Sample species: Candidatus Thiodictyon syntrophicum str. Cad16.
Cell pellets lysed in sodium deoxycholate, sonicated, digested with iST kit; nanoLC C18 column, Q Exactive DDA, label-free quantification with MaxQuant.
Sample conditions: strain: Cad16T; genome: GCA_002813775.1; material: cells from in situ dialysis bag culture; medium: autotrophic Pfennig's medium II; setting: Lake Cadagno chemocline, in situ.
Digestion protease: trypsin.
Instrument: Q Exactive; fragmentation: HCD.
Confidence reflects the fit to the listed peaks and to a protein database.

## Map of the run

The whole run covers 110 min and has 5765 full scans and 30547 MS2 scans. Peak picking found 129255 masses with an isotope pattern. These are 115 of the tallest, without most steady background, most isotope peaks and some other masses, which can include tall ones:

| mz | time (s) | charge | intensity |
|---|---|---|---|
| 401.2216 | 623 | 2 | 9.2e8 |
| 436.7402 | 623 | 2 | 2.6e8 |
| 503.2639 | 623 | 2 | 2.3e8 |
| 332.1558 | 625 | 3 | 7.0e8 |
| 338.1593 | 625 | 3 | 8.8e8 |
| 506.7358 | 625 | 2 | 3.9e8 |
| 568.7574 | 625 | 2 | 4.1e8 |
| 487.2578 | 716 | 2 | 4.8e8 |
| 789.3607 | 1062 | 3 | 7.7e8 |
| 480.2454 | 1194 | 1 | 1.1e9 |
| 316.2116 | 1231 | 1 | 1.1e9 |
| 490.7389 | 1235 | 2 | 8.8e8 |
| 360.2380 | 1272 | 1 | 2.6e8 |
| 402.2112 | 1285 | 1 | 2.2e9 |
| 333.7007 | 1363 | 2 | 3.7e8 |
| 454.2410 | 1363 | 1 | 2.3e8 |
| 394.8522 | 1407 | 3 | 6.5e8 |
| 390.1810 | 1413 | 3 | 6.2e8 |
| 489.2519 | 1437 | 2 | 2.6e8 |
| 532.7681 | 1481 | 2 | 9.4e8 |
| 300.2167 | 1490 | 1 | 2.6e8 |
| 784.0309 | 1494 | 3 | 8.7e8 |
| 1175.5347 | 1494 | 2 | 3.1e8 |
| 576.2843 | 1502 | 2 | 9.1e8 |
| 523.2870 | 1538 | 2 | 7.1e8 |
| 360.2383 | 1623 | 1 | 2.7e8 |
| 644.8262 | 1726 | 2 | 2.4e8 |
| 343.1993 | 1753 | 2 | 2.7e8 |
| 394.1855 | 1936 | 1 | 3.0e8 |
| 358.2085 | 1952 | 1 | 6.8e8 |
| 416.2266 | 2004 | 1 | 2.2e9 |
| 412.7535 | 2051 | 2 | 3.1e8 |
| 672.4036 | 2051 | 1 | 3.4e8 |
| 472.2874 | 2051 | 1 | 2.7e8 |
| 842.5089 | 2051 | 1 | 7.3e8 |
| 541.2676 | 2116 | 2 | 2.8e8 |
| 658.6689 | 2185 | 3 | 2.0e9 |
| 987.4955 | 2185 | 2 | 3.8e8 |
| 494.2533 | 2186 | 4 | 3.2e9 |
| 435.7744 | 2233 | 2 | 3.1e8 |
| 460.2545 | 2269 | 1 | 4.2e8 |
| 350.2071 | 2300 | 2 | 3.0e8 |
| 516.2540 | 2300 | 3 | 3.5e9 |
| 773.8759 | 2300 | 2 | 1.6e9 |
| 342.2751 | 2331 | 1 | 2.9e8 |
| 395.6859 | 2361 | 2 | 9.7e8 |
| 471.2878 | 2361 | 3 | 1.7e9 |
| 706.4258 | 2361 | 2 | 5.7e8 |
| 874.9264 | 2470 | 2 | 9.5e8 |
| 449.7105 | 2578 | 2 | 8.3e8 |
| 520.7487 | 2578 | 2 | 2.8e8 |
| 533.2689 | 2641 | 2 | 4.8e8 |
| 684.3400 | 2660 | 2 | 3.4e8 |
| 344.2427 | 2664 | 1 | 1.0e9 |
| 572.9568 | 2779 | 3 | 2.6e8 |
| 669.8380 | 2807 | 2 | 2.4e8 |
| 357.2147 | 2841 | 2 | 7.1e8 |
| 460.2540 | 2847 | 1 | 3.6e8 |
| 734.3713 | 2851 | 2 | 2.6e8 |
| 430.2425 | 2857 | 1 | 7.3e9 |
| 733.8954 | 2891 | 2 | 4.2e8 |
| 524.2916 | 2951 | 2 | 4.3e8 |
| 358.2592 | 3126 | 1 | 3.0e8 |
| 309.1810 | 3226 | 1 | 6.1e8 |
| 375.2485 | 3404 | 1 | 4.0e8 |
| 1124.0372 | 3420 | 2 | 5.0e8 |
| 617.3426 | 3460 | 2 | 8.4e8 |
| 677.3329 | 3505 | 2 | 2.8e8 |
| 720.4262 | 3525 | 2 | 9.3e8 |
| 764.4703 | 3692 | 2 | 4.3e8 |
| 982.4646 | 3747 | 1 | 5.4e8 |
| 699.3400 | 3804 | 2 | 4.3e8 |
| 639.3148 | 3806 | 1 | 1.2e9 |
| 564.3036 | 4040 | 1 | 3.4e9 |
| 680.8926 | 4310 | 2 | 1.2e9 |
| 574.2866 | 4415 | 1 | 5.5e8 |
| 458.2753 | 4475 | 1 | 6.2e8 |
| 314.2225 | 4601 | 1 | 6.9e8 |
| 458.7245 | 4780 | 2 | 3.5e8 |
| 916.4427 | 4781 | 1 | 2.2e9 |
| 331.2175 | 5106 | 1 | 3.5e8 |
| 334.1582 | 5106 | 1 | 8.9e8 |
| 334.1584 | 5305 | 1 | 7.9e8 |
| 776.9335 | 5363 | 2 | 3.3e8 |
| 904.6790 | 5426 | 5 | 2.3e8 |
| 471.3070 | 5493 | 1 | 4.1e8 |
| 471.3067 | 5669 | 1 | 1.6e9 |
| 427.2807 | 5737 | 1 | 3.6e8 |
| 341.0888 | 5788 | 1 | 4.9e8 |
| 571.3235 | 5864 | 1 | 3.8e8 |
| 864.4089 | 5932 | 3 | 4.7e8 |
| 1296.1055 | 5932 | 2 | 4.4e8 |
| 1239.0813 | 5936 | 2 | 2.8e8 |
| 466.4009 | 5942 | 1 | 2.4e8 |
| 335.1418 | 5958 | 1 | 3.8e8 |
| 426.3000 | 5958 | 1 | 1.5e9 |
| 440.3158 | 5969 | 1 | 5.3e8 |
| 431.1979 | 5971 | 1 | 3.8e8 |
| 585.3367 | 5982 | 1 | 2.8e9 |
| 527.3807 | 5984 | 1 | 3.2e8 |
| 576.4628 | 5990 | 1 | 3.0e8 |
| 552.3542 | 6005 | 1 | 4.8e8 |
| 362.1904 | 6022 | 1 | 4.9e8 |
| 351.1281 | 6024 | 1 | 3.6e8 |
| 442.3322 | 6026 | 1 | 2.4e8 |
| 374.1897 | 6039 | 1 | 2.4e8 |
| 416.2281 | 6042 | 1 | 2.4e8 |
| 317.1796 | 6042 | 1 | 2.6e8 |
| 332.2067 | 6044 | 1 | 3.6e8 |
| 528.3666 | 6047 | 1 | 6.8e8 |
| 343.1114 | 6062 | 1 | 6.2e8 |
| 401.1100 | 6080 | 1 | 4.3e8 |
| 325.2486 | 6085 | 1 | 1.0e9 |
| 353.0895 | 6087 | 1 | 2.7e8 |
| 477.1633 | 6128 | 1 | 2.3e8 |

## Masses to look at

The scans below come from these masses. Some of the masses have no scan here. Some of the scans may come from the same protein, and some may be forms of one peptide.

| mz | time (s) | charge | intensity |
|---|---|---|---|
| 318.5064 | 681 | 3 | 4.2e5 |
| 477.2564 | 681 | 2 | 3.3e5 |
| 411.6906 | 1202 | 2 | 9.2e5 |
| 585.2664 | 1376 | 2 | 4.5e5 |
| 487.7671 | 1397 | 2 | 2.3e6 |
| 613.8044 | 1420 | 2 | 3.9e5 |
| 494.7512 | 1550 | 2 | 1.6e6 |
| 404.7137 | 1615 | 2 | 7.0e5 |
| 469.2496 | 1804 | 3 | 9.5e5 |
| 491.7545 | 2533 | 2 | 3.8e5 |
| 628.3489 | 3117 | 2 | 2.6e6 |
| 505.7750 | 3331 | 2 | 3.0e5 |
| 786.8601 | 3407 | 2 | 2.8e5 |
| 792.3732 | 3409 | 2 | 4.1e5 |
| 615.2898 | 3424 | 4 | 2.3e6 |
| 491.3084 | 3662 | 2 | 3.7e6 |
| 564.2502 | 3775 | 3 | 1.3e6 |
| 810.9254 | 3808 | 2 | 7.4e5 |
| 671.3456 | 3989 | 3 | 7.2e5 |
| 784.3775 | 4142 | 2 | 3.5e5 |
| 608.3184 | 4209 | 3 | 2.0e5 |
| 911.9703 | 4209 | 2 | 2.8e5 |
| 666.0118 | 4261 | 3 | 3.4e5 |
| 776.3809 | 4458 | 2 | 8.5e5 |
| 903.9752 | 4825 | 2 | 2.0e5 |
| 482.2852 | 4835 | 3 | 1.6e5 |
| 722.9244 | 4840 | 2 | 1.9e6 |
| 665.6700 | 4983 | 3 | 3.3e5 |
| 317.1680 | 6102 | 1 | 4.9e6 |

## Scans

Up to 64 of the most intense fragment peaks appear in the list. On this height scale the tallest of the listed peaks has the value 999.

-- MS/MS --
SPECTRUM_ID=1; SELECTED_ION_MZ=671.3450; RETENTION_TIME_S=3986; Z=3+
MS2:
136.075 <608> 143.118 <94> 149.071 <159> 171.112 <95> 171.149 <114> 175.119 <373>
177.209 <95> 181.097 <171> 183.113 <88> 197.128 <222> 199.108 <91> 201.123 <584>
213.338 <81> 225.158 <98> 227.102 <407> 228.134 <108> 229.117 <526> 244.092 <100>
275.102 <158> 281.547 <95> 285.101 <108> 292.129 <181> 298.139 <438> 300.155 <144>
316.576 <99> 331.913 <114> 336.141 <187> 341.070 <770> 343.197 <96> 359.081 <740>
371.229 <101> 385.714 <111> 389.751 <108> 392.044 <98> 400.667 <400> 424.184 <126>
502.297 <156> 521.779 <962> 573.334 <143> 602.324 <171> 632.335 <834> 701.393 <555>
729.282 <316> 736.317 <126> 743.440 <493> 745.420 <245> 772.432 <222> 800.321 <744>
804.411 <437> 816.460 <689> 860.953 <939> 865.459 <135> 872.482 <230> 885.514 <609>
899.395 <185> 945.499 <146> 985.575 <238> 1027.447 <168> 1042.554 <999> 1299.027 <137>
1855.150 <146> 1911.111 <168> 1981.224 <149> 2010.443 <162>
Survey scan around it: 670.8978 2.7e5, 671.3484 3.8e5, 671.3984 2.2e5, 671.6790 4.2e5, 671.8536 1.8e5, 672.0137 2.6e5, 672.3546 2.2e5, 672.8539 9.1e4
Proposed peptide: M[Oxidation]HSEEVAVQLEAVANQIK (almost certain, 99%)
Source protein: DNA-directed RNA polymerase subunit beta (rpoB, A0A2K8U4H5, Candidatus Thiodictyon)
Peak annotations:
m/z 800.32: b7
m/z 743.44: y7
m/z 400.67: b7++
m/z 729.28: b6
m/z 872.48: y8
m/z 899.40: b8
m/z 1027.45: b9
m/z 502.30: y4
m/z 573.33: y5
m/z 285.10: b2
m/z 371.23: y3-NH3

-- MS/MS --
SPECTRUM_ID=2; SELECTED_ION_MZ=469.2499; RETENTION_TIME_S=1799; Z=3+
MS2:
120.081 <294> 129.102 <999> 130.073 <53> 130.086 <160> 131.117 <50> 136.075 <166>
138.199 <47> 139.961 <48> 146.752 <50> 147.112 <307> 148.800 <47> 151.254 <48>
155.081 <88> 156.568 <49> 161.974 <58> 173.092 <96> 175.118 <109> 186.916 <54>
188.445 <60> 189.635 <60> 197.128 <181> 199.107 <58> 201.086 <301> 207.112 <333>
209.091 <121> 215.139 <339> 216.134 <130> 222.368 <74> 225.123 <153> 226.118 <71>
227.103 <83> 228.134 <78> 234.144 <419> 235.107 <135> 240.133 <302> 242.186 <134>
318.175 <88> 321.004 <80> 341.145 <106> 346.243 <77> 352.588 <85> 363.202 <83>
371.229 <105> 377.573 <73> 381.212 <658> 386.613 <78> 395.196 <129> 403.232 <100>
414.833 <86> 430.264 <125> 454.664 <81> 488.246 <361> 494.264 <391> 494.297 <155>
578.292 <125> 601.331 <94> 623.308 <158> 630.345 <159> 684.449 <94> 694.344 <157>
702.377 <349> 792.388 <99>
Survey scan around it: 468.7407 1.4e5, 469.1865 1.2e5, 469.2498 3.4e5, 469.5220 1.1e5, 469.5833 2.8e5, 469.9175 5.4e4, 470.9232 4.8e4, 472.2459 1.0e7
Proposed peptide: IKEPENSNIFSK (almost certain, 99%)
Source protein: PrkA family serine protein kinase (THSYN_07025, A0A2K8U558, Candidatus Thiodictyon)
Peak annotations:
m/z 129.10: y1-H2O
m/z 381.21: y3
m/z 234.14: y2
m/z 147.11: y1
m/z 120.08: imm F
m/z 130.09: y1-NH3
m/z 694.34: b6-NH3
m/z 494.30: y4
m/z 242.19: b2
m/z 216.13: y2-H2O
m/z 578.29: b10-NH3++
m/z 341.15: internal PEN
m/z 371.23: b3
m/z 792.39: y7-NH3
m/z 363.20: y3-H2O

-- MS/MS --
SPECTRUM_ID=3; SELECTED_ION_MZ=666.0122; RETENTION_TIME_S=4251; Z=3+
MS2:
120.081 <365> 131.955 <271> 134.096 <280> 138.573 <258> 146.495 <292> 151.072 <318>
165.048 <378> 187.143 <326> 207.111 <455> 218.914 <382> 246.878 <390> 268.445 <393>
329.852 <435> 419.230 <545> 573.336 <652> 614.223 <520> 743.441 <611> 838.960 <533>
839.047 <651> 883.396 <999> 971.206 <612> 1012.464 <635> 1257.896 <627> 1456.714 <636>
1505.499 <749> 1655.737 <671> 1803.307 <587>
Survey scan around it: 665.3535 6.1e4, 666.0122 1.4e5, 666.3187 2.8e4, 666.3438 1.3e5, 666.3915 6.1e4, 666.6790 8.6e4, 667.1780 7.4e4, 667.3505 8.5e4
Against scan 1, the neutral mass is about 16.00 Da lighter. Shared peaks include scan 1's y5 and y7. Shifted by that mass: scan 1's b8 to 883.40.
Proposed peptide: MHSEEVAVQLEAVANQIK (about even, 60%) or none of these (about even, 40%)
Source protein: DNA-directed RNA polymerase subunit beta (rpoB, A0A2K8U4H5, Candidatus Thiodictyon), if the peptide is right
Peak annotations:
m/z 883.40: b8
m/z 573.34: y5
m/z 743.44: y7
m/z 614.22: b5

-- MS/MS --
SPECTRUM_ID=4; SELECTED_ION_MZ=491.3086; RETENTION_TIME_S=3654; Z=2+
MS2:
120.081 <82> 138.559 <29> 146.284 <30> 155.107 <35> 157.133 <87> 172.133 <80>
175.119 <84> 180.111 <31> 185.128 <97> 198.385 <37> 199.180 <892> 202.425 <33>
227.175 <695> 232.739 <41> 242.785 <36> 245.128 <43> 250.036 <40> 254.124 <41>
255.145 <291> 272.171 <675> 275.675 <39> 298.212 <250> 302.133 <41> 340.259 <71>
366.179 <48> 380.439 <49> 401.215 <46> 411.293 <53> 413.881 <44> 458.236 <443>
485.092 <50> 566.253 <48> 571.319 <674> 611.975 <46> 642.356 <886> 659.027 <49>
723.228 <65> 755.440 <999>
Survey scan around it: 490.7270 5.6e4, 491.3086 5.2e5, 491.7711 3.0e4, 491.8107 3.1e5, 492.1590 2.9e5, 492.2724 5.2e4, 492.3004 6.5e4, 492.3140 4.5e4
Proposed peptide: LLLAIGEPR (almost certain, 99%)
Source protein: PrkA family serine protein kinase (THSYN_07025, A0A2K8U558, Candidatus Thiodictyon)
Peak annotations:
m/z 755.44: y7
m/z 199.18: a2
m/z 642.36: y6
m/z 227.18: b2
m/z 272.17: y2
m/z 571.32: y5
m/z 458.24: y4
m/z 255.15: y2-NH3
m/z 298.21: internal LLA
m/z 185.13: internal LA
m/z 157.13: internal LA-CO
m/z 175.12: y1
m/z 340.26: b3
m/z 411.29: b4
m/z 401.22: y3

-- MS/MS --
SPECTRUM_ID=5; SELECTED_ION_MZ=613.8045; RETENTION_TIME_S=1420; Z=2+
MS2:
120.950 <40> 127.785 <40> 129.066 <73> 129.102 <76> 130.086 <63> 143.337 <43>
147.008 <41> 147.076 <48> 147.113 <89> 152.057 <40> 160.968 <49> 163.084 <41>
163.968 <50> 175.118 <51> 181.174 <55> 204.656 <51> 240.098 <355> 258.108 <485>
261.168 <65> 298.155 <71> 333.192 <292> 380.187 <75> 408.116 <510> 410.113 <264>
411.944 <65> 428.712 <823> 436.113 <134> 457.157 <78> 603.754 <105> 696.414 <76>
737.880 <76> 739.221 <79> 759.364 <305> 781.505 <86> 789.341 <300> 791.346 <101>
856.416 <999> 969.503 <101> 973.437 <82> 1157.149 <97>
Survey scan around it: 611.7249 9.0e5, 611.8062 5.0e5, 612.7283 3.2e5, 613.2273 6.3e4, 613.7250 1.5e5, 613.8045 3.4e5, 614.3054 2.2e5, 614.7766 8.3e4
Proposed peptide: EQLPPETQER (more likely than not, 80%) or none of these (less likely, 20%)
Source protein: PrkA family serine protein kinase (THSYN_07025, A0A2K8U558, Candidatus Thiodictyon), if the peptide is right
Peak annotations:
m/z 856.42: y7
m/z 428.71: y7++
m/z 258.11: b2
m/z 240.10: b2-H2O
m/z 759.36: y6
m/z 969.50: y8
m/z 380.19: y6++
m/z 175.12: y1

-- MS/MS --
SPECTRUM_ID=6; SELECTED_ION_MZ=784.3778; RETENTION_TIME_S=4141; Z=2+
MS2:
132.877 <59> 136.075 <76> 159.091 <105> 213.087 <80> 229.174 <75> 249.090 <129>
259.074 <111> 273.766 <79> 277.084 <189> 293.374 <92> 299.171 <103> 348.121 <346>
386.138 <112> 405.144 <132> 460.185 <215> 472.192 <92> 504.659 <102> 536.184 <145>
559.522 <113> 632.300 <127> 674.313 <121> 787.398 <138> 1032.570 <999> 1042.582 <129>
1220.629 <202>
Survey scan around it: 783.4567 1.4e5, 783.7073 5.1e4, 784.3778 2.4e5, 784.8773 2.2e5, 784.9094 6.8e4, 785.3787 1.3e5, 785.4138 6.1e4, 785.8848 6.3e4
Proposed peptide: M[Oxidation]EAGMPESFNVLVK (highly likely, 90%)
Source protein: DNA-directed RNA polymerase subunit beta (rpoB, A0A2K8U4H5, Candidatus Thiodictyon)
Peak annotations:
m/z 1032.57: y9
m/z 348.12: b3
m/z 1220.63: y11
m/z 277.08: b2
m/z 536.18: b5
m/z 405.14: b4
m/z 249.09: a2
m/z 674.31: internal PESFNV
m/z 259.07: b2-H2O
m/z 213.09: b2-CH4SO

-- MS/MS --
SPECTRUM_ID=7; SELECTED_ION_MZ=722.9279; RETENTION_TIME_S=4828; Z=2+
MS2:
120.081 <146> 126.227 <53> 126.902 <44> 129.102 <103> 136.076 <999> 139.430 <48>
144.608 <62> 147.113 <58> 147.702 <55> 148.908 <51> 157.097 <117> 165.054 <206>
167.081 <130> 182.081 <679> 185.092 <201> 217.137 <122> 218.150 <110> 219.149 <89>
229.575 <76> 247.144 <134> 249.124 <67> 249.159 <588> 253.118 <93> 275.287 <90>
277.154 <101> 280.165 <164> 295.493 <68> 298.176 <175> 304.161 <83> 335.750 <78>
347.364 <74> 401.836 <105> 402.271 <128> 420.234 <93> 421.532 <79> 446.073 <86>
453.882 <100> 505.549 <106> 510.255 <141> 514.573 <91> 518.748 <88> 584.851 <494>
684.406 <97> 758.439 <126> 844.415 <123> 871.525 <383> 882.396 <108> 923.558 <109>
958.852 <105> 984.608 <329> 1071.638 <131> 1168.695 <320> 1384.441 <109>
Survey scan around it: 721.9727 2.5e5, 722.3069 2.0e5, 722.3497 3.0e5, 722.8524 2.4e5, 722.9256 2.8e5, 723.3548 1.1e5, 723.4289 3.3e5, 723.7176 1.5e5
Proposed peptide: LYPSILEQVAIAK (almost certain, 99%)
Source protein: PrkA family serine protein kinase (THSYN_07025, A0A2K8U558, Candidatus Thiodictyon)
Peak annotations:
m/z 136.08: imm Y
m/z 249.16: a2
m/z 584.85: y11++
m/z 871.53: y8
m/z 984.61: y9
m/z 1168.70: y11
m/z 185.09: internal PS
m/z 298.18: internal PSI
m/z 280.17: internal PSI-H2O
m/z 1071.64: y10
m/z 167.08: internal PS-H2O
m/z 402.27: y4
m/z 758.44: y7
m/z 157.10: internal PS-CO
m/z 218.15: y2
m/z 129.10: y1-H2O
m/z 277.15: b2
m/z 147.11: y1

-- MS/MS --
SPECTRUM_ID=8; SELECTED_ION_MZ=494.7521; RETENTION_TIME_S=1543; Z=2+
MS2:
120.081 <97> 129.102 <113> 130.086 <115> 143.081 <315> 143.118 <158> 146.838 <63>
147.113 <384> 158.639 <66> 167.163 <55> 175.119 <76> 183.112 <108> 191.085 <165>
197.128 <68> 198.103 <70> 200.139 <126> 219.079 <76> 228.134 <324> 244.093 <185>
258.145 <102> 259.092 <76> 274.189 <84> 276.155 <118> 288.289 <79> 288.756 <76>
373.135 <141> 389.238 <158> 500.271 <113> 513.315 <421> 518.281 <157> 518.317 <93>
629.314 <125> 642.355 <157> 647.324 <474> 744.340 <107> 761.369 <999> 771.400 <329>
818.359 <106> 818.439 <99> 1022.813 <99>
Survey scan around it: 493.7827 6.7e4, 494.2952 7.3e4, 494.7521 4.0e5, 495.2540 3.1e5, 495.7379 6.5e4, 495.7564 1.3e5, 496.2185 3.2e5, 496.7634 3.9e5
Proposed peptide: GGLNEELEK (almost certain, 99%)
Source protein: PrkA family serine protein kinase (THSYN_07025, A0A2K8U558, Candidatus Thiodictyon)
Peak annotations:
m/z 761.37: y6
m/z 647.32: y5
m/z 147.11: y1
m/z 228.13: b3
m/z 244.09: internal NE
m/z 389.24: y3
m/z 518.28: y4
m/z 373.14: internal NEE
m/z 200.14: a3
m/z 629.31: y5-H2O
m/z 276.16: y2
m/z 130.09: y1-NH3
m/z 500.27: y4-H2O
m/z 129.10: y1-H2O
m/z 744.34: y6-NH3
m/z 258.15: y2-H2O
m/z 259.09: internal EE

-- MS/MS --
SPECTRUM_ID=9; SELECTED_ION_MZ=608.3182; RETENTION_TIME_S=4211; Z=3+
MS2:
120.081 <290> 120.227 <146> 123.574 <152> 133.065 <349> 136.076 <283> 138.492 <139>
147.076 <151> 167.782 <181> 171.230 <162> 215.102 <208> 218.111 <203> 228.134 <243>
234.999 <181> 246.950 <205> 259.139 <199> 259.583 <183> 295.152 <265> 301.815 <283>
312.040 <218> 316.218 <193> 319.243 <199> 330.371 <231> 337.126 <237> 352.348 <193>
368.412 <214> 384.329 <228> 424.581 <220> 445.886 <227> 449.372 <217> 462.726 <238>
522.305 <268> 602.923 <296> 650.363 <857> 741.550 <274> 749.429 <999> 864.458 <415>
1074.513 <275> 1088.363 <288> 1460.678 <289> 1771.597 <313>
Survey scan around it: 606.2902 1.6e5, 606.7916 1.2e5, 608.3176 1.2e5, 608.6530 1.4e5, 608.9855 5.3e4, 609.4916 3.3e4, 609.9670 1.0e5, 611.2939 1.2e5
Proposed peptide: LPSGM[Oxidation]TGTVVDVQVFTR (highly likely, 90%)
Source protein: DNA-directed RNA polymerase subunit beta (rpoB, A0A2K8U4H5, Candidatus Thiodictyon)
Peak annotations:
m/z 749.43: y6
m/z 650.36: y5
m/z 864.46: y7
m/z 120.08: imm F
m/z 1074.51: b11
m/z 522.31: y4
m/z 259.14: y2-NH3

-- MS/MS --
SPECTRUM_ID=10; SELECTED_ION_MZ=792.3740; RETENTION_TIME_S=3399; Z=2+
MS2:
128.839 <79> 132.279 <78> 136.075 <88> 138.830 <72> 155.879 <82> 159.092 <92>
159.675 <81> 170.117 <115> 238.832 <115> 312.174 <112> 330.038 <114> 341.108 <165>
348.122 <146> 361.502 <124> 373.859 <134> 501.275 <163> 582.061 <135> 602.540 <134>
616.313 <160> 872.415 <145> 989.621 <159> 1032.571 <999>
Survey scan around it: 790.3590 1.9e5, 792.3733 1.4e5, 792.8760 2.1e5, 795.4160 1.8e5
Proposed peptide: M[Oxidation]EAGM[Oxidation]PESFNVLVK (about even, 60%) or none of these (about even, 40%)
Source protein: DNA-directed RNA polymerase subunit beta (rpoB, A0A2K8U4H5, Candidatus Thiodictyon), if the peptide is right
Peak annotations:
m/z 1032.57: y9
m/z 348.12: b3

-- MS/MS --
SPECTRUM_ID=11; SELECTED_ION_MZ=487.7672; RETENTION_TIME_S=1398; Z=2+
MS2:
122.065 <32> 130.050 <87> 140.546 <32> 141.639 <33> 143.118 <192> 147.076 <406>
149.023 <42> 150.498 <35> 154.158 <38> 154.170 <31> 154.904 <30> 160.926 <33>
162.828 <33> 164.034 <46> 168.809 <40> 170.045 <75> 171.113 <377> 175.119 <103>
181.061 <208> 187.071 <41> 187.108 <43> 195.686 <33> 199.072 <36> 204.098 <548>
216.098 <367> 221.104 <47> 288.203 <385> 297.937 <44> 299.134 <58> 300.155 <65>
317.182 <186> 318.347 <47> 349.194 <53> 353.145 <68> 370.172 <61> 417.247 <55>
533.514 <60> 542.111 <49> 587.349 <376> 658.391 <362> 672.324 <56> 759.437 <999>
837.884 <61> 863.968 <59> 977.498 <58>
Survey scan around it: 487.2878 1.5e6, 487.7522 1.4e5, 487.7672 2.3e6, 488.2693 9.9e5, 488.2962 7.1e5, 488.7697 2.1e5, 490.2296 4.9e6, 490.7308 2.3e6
Proposed peptide: SQTAVAELR (almost certain, 99%)
Source protein: DNA-directed RNA polymerase subunit beta (rpoB, A0A2K8U4H5, Candidatus Thiodictyon)
Peak annotations:
m/z 759.44: y7
m/z 288.20: y2
m/z 171.11: internal AV
m/z 587.35: y5
m/z 216.10: b2
m/z 658.39: y6
m/z 143.12: internal AV-CO
m/z 175.12: y1
m/z 300.16: internal VAE
m/z 370.17: b4-H2O
m/z 299.13: b3-H2O
m/z 417.25: y3
m/z 199.07: b2-NH3

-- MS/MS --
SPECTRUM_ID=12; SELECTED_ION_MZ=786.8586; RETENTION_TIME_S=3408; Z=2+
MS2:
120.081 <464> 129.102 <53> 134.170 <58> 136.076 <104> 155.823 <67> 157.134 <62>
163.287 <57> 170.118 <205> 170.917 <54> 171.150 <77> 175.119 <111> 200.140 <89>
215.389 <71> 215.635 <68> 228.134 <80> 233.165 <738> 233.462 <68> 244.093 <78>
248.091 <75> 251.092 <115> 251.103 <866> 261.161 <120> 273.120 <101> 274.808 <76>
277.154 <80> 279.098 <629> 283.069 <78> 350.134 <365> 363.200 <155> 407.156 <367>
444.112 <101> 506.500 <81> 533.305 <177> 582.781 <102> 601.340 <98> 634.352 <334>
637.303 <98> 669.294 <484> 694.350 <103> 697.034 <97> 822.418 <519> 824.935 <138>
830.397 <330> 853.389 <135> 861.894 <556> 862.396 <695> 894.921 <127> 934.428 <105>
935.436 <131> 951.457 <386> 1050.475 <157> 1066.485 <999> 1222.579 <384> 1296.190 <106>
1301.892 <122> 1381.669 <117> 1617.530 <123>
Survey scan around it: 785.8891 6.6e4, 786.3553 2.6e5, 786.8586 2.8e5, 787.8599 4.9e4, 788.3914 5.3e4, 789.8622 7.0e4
Proposed peptide: DYAGVDEGMTGISTR picked at isotope +1 (almost certain, 99%)
Source protein: PrkA family serine protein kinase (THSYN_07025, A0A2K8U558, Candidatus Thiodictyon)
Peak annotations:
m/z 1066.49: y10
m/z 251.10: a2
m/z 279.10: b2
m/z 822.42: y8
m/z 951.46: y9
m/z 1222.58: y12
m/z 407.16: b4
m/z 350.13: b3
m/z 634.35: y6
m/z 533.31: y5
m/z 363.20: y3
m/z 935.44: y9-NH3 isotope
m/z 175.12: y1
m/z 934.43: y9-NH3
m/z 136.08: imm Y
m/z 228.13: internal AGV

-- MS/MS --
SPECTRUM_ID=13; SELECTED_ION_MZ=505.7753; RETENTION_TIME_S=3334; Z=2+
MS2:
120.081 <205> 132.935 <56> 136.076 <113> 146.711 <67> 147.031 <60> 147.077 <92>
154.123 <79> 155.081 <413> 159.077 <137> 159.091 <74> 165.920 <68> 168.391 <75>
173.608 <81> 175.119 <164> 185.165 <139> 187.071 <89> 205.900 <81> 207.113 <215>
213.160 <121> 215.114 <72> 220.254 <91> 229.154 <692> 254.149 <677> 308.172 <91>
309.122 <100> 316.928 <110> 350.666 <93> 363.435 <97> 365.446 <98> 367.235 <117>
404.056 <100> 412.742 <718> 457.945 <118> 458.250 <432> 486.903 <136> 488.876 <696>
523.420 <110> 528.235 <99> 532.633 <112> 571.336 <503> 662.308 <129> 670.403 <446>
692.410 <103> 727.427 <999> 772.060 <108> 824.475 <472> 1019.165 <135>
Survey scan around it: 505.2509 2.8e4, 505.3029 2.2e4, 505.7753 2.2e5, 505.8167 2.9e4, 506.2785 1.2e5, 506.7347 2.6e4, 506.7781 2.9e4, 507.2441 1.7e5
Proposed peptide: GEPGVLPWR (almost certain, 99%)
Source protein: Cupin (THSYN_01715, A0A2K8U2J6, Candidatus Thiodictyon)
Peak annotations:
m/z 727.43: y6
m/z 412.74: y7++
m/z 254.15: internal PGV
m/z 571.34: y4
m/z 824.48: y7
m/z 670.40: y5
m/z 458.25: y3
m/z 155.08: internal PG
m/z 175.12: y1
m/z 185.17: internal VL-CO
m/z 159.08: a2
m/z 213.16: internal VL
m/z 367.24: internal PGVL
m/z 187.07: b2
m/z 159.09: imm W

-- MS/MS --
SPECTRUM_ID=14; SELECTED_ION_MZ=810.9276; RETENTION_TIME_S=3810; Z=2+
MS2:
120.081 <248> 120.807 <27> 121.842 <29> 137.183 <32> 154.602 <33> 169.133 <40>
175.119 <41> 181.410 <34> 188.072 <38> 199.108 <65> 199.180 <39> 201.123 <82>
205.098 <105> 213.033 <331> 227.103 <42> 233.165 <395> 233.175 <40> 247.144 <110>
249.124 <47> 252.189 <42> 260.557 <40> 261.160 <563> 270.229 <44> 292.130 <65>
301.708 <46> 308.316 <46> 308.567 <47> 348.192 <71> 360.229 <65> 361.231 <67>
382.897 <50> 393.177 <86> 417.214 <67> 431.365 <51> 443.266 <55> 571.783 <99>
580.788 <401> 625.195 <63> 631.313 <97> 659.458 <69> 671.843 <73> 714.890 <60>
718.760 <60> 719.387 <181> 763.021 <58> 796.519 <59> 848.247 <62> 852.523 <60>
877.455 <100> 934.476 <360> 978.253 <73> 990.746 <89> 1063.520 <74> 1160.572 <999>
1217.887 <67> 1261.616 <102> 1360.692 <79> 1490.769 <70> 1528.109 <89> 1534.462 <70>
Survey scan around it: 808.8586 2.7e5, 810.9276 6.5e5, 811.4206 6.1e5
Proposed peptide: FLVTPEGGTPQAFTR (highly likely, 90%)
Source protein: Cupin (THSYN_01715, A0A2K8U2J6, Candidatus Thiodictyon)
Peak annotations:
m/z 1160.57: y11
m/z 261.16: b2
m/z 580.79: y11++
m/z 233.17: a2
m/z 934.48: y9
m/z 120.08: imm F
m/z 719.39: y6
m/z 1261.62: y12
m/z 877.46: y8
m/z 571.78: y11-H2O++
m/z 631.31: y12++
m/z 201.12: internal VT
m/z 1360.69: y13
m/z 1063.52: y10
m/z 671.84: y13-H2O++
m/z 360.23: b3
m/z 199.11: internal TP
m/z 443.27: b4-H2O
m/z 249.12: internal FT
m/z 227.10: internal PE
m/z 175.12: y1

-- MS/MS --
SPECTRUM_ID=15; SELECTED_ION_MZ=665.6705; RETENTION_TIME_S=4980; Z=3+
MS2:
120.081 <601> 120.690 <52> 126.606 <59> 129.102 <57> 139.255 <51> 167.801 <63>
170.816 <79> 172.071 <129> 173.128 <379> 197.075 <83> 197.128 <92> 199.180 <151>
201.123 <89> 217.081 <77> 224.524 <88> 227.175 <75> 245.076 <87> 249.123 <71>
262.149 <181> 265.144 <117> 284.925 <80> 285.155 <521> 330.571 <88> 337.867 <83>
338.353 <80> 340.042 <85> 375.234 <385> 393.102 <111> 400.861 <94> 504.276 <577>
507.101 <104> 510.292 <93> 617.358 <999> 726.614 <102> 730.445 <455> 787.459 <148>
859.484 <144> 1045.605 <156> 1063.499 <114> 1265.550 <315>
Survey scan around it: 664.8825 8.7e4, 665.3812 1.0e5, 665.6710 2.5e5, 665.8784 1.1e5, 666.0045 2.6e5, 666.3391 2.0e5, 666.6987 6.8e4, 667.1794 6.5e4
Proposed peptide: KEDLASFTDEEILELSR (highly likely, 90%)
Source protein: DNA-directed RNA polymerase subunit beta (rpoB, A0A2K8U4H5, Candidatus Thiodictyon)
Peak annotations:
m/z 617.36: y5
m/z 120.08: imm F
m/z 504.28: y4
m/z 730.45: y6
m/z 375.23: y3
m/z 173.13: internal LS-CO
m/z 1265.55: b11
m/z 262.15: y2
m/z 199.18: internal IL-CO
m/z 859.48: y7
m/z 201.12: internal LS
m/z 245.08: internal ED
m/z 217.08: internal TD
m/z 227.18: internal IL
m/z 249.12: internal FT

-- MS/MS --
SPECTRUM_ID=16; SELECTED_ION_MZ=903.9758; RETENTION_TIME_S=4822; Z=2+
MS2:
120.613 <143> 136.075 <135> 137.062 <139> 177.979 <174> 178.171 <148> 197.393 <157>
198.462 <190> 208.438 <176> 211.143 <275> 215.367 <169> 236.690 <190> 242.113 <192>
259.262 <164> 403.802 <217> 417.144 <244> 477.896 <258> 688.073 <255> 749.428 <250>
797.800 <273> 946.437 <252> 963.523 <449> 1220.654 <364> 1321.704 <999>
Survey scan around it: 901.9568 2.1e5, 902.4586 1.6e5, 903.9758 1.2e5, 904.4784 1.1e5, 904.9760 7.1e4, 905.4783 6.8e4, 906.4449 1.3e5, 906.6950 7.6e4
Proposed peptide: LPSGMTGTVVDVQVFTR (highly likely, 90%)
Source protein: DNA-directed RNA polymerase subunit beta (rpoB, A0A2K8U4H5, Candidatus Thiodictyon)
Peak annotations:
m/z 1321.70: y12
m/z 963.52: y8
m/z 1220.65: y11
m/z 211.14: b2
m/z 749.43: y6
m/z 242.11: internal PSG

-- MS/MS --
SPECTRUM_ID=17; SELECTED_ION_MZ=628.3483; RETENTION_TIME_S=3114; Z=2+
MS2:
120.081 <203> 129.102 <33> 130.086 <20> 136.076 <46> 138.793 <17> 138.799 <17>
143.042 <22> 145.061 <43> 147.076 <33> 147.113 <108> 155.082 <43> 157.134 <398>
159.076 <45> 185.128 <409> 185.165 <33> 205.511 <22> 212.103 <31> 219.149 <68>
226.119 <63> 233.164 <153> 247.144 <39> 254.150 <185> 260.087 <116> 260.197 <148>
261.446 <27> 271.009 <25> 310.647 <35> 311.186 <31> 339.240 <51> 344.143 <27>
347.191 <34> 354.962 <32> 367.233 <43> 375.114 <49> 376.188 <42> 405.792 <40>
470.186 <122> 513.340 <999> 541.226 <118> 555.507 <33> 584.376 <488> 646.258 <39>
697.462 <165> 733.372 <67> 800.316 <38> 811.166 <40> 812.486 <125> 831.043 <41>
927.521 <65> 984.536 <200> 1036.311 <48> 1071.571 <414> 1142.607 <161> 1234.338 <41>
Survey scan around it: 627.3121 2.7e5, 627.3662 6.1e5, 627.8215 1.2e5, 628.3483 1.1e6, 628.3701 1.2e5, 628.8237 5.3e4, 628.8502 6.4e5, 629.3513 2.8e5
Proposed peptide: IASGDDLAPGVLK (almost certain, 99%)
Source protein: DNA-directed RNA polymerase subunit beta (rpoB, A0A2K8U4H5, Candidatus Thiodictyon)
Peak annotations:
m/z 513.34: y5
m/z 584.38: y6
m/z 1071.57: y11
m/z 185.13: b2
m/z 157.13: a2
m/z 984.54: y10
m/z 254.15: b3-H2O
m/z 697.46: y7
m/z 1142.61: y12
m/z 260.20: y2
m/z 812.49: y8
m/z 541.23: b6-H2O
m/z 260.09: internal SGD
m/z 147.11: y1
m/z 927.52: y9
m/z 226.12: internal APG
m/z 375.11: internal SGDD
m/z 159.08: internal AS
m/z 367.23: internal PGVL
m/z 145.06: internal SG
m/z 155.08: internal PG
m/z 129.10: y1-H2O
m/z 344.14: internal DDL
m/z 130.09: y1-NH3

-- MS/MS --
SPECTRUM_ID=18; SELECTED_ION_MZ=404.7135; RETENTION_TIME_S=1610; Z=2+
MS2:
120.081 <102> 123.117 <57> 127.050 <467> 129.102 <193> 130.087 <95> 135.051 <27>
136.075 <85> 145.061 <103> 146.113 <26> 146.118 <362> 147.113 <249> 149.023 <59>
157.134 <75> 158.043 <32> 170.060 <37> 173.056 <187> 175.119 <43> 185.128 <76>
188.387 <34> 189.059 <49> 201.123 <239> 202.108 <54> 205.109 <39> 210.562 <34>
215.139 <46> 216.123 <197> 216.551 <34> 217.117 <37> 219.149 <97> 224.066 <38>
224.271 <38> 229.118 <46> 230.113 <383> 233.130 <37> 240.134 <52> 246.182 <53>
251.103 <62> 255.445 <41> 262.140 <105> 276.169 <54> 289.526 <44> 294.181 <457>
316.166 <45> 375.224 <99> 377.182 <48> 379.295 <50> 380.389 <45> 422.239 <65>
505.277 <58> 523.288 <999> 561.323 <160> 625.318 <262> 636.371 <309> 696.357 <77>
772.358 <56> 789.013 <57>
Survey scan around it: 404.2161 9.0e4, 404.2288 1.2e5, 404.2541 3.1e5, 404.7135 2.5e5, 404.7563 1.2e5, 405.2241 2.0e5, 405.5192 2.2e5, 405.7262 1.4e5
Proposed peptide: GDITQFK (almost certain, 99%)
Source protein: PrkA family serine protein kinase (THSYN_07025, A0A2K8U558, Candidatus Thiodictyon)
Peak annotations:
m/z 523.29: y4
m/z 294.18: y2
m/z 636.37: y5
m/z 147.11: y1
m/z 129.10: y1-H2O
m/z 173.06: b2
m/z 145.06: a2
m/z 120.08: imm F
m/z 130.09: y1-NH3
m/z 422.24: y3
m/z 505.28: y4-H2O
m/z 276.17: y2-H2O
m/z 377.18: internal TQF

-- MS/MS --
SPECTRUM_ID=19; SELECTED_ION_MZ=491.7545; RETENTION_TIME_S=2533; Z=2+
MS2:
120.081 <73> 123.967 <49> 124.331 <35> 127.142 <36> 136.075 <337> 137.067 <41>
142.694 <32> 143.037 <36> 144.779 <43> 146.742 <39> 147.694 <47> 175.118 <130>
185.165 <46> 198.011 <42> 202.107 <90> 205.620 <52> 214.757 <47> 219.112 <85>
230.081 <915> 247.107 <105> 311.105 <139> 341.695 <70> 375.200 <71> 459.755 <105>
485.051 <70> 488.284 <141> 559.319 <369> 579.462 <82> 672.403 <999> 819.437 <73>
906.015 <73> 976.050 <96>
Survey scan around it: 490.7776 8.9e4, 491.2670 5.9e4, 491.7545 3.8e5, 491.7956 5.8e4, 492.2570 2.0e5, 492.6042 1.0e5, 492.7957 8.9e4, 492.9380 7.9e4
Proposed peptide: YM[Oxidation]LALAER (almost certain, 99%)
Source protein: DNA-directed RNA polymerase subunit beta (rpoB, A0A2K8U4H5, Candidatus Thiodictyon)
Peak annotations:
m/z 672.40: y6
m/z 559.32: y5
m/z 136.08: imm Y
m/z 488.28: y4
m/z 311.11: b2
m/z 175.12: y1
m/z 247.11: b2-CH4SO
m/z 459.76: parent-CH4SO++
m/z 819.44: y7
m/z 375.20: y3

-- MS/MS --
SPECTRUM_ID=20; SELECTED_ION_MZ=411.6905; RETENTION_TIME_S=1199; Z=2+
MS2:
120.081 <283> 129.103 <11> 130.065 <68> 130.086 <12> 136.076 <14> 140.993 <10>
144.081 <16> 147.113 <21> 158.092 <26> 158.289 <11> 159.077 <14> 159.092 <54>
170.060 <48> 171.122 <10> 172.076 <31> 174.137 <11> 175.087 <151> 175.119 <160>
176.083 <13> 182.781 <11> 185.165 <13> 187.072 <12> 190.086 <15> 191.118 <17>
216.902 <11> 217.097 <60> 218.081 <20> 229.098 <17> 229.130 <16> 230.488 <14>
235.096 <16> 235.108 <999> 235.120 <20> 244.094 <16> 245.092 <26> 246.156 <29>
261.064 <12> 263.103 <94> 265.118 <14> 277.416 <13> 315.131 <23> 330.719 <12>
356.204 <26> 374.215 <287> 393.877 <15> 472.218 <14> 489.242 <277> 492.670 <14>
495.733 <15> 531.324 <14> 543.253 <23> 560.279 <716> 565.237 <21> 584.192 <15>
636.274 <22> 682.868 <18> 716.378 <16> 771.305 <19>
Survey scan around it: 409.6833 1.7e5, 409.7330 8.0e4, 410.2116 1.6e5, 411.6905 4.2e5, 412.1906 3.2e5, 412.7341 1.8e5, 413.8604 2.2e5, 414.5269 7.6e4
Proposed peptide: DFADQAR (almost certain, 99%)
Source protein: DNA-directed RNA polymerase subunit beta (rpoB, A0A2K8U4H5, Candidatus Thiodictyon)
Peak annotations:
m/z 235.11: a2
m/z 560.28: y5
m/z 374.22: y3
m/z 120.08: imm F
m/z 489.24: y4
m/z 175.12: y1
m/z 263.10: b2
m/z 246.16: y2
m/z 158.09: y1-NH3
m/z 356.20: y3-H2O
m/z 245.09: b2-H2O
m/z 315.13: internal ADQ
m/z 543.25: y5-NH3
m/z 229.13: y2-NH3
m/z 244.09: internal DQ
m/z 159.08: internal AD-CO
m/z 472.22: y4-NH3
m/z 187.07: internal AD

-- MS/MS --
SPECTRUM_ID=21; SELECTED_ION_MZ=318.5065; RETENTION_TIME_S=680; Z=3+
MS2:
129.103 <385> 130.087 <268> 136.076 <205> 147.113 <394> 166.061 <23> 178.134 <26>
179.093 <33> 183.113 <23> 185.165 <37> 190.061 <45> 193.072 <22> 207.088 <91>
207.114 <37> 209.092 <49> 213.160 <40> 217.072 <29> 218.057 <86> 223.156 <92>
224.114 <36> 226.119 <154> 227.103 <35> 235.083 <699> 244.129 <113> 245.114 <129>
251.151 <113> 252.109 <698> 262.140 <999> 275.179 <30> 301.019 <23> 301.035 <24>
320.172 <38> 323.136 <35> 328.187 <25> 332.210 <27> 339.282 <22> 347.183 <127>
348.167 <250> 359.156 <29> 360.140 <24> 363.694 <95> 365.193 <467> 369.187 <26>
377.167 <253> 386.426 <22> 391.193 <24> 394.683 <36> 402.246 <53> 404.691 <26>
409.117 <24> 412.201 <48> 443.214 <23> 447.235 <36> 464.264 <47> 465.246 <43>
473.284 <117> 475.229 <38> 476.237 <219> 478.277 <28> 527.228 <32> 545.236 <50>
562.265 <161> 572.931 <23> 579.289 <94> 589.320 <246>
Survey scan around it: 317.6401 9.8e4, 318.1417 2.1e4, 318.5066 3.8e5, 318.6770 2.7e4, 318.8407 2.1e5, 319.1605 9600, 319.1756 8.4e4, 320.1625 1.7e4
Proposed peptide: LNHLVDDK (almost certain, 99%)
Source protein: DNA-directed RNA polymerase subunit beta (rpoB, A0A2K8U4H5, Candidatus Thiodictyon)
Peak annotations:
m/z 262.14: y2
m/z 252.11: internal NH
m/z 365.19: b3
m/z 147.11: y1
m/z 129.10: y1-H2O
m/z 130.09: y1-NH3
m/z 377.17: y3
m/z 348.17: b3-NH3
m/z 589.32: y5
m/z 476.24: y4
m/z 245.11: y2-NH3
m/z 347.18: b3-H2O
m/z 244.13: y2-H2O
m/z 251.15: internal HL
m/z 363.69: y6++
m/z 223.16: internal HL-CO
m/z 412.20: y7-NH3++
m/z 464.26: internal NHLV
m/z 465.25: internal HLVD
m/z 213.16: internal LV
m/z 185.17: internal LV-CO
m/z 224.11: internal NH-CO
m/z 359.16: y3-H2O
m/z 478.28: b4
m/z 328.19: internal LVD
m/z 360.14: y3-NH3
m/z 443.21: internal LVDD

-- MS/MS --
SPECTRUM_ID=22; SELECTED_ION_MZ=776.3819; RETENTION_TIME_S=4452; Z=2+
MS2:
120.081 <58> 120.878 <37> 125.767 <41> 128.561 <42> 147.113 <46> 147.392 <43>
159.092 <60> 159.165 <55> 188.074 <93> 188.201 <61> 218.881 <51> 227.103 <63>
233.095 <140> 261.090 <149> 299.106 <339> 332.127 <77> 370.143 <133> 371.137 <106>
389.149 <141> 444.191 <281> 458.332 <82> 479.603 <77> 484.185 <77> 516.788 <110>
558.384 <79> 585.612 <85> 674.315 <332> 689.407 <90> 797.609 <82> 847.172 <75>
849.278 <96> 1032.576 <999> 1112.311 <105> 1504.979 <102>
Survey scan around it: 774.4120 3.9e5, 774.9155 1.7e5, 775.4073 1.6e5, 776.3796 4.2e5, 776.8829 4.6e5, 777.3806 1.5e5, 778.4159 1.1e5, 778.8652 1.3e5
Against scan 6, the neutral mass is about 15.99 Da lighter. The peaks in common include scan 6's y9. Moved by the same mass: scan 6's b2 to 261.09, b3 to 332.13, b4 to 389.15.
Proposed peptide: MEAGMPESFNVLVK (highly likely, 90%)
Source protein: DNA-directed RNA polymerase subunit beta (rpoB, A0A2K8U4H5, Candidatus Thiodictyon)
Peak annotations:
m/z 1032.58: y9
m/z 674.32: internal PESFNV
m/z 261.09: b2
m/z 389.15: b4
m/z 233.10: a2
m/z 516.79: y9++
m/z 371.14: b4-H2O
m/z 458.33: y4
m/z 332.13: b3
m/z 227.10: internal PE
m/z 120.08: imm F
m/z 147.11: y1

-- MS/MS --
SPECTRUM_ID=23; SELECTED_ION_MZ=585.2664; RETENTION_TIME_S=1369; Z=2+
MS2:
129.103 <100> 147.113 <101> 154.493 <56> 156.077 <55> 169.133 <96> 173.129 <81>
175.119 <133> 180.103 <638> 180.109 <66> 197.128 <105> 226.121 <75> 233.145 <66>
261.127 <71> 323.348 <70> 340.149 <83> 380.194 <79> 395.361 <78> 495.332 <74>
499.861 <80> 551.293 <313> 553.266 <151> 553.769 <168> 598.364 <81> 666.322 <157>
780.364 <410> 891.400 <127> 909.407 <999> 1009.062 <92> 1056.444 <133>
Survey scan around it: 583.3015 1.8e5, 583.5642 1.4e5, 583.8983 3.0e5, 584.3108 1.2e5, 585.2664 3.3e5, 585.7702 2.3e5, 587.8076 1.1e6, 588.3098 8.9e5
Proposed peptide: IM[Oxidation]ENDTFQR (almost certain, 99%)
Source protein: DNA-directed RNA polymerase subunit beta (rpoB, A0A2K8U4H5, Candidatus Thiodictyon)
Peak annotations:
m/z 909.41: y7
m/z 780.36: y6
m/z 551.29: y4
m/z 553.77: parent-CH4SO++ isotope
m/z 666.32: y5
m/z 553.27: parent-CH4SO++
m/z 1056.44: y8
m/z 175.12: y1
m/z 891.40: y7-H2O
m/z 197.13: b2-CH4SO
m/z 261.13: b2

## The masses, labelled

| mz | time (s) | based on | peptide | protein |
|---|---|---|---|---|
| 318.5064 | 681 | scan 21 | LNHLVDDK | rpoB |
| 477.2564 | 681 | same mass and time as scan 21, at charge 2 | LNHLVDDK | rpoB |
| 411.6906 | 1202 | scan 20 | DFADQAR | rpoB |
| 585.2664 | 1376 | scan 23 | IM[Oxidation]ENDTFQR | rpoB |
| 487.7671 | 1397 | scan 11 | SQTAVAELR | rpoB |
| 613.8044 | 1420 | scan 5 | EQLPPETQER (uncertain) | PrkA family serine protein kinase (A0A2K8U558), if the peptide is right |
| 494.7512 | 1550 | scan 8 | GGLNEELEK | PrkA family serine protein kinase (A0A2K8U558) |
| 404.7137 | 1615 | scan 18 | GDITQFK | PrkA family serine protein kinase (A0A2K8U558) |
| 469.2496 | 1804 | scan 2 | IKEPENSNIFSK | PrkA family serine protein kinase (A0A2K8U558) |
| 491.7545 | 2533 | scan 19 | YM[Oxidation]LALAER | rpoB |
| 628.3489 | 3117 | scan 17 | IASGDDLAPGVLK | rpoB |
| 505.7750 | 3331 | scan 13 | GEPGVLPWR | Cupin (A0A2K8U2J6) |
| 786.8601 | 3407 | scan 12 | DYAGVDEGMTGISTR picked at isotope +1 | PrkA family serine protein kinase (A0A2K8U558) |
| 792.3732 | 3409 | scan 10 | M[Oxidation]EAGM[Oxidation]PESFNVLVK (uncertain) | rpoB, if the peptide is right |
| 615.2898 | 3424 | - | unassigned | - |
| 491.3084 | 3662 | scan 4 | LLLAIGEPR | PrkA family serine protein kinase (A0A2K8U558) |
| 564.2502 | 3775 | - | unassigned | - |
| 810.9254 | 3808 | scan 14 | FLVTPEGGTPQAFTR | Cupin (A0A2K8U2J6) |
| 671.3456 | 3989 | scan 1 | M[Oxidation]HSEEVAVQLEAVANQIK | rpoB |
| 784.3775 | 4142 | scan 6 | M[Oxidation]EAGMPESFNVLVK | rpoB |
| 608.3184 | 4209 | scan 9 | LPSGM[Oxidation]TGTVVDVQVFTR | rpoB |
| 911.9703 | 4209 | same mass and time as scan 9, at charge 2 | LPSGM[Oxidation]TGTVVDVQVFTR | rpoB |
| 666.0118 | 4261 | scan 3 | MHSEEVAVQLEAVANQIK (uncertain) | rpoB, if the peptide is right |
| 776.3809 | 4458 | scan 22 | MEAGMPESFNVLVK | rpoB |
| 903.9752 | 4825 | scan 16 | LPSGMTGTVVDVQVFTR | rpoB |
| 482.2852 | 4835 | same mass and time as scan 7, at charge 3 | LYPSILEQVAIAK | PrkA family serine protein kinase (A0A2K8U558) |
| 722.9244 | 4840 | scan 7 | LYPSILEQVAIAK | PrkA family serine protein kinase (A0A2K8U558) |
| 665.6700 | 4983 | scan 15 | KEDLASFTDEEILELSR | rpoB |
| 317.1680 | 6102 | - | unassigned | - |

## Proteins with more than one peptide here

- Scans 1, 6, 9, 11, 15, 16, 17, 19, 20, 21, 22 and 23: 10 peptides of DNA-directed RNA polymerase subunit beta (rpoB, A0A2K8U4H5, Candidatus Thiodictyon). These scans cover residues 948-964, 987-1002, 1047-1064, 1081-1093, 1179-1187, 1200-1216, 1239-1246, 1283-1290 and 1363-1376 of its 1390 residues. Scans 3 and 10 may belong here too.
- Scans 2, 4, 7, 8, 12 and 18: 6 peptides of PrkA family serine protein kinase (THSYN_07025, A0A2K8U558, Candidatus Thiodictyon). These scans cover residues 42-50, 185-191, 195-207, 369-380, 404-418 and 527-535 of its 640 residues. Scan 5 may belong here too.
- Scans 13 and 14: 2 peptides of Cupin (THSYN_01715, A0A2K8U2J6, Candidatus Thiodictyon). These scans cover residues 30-38 and 52-66 of its 93 residues.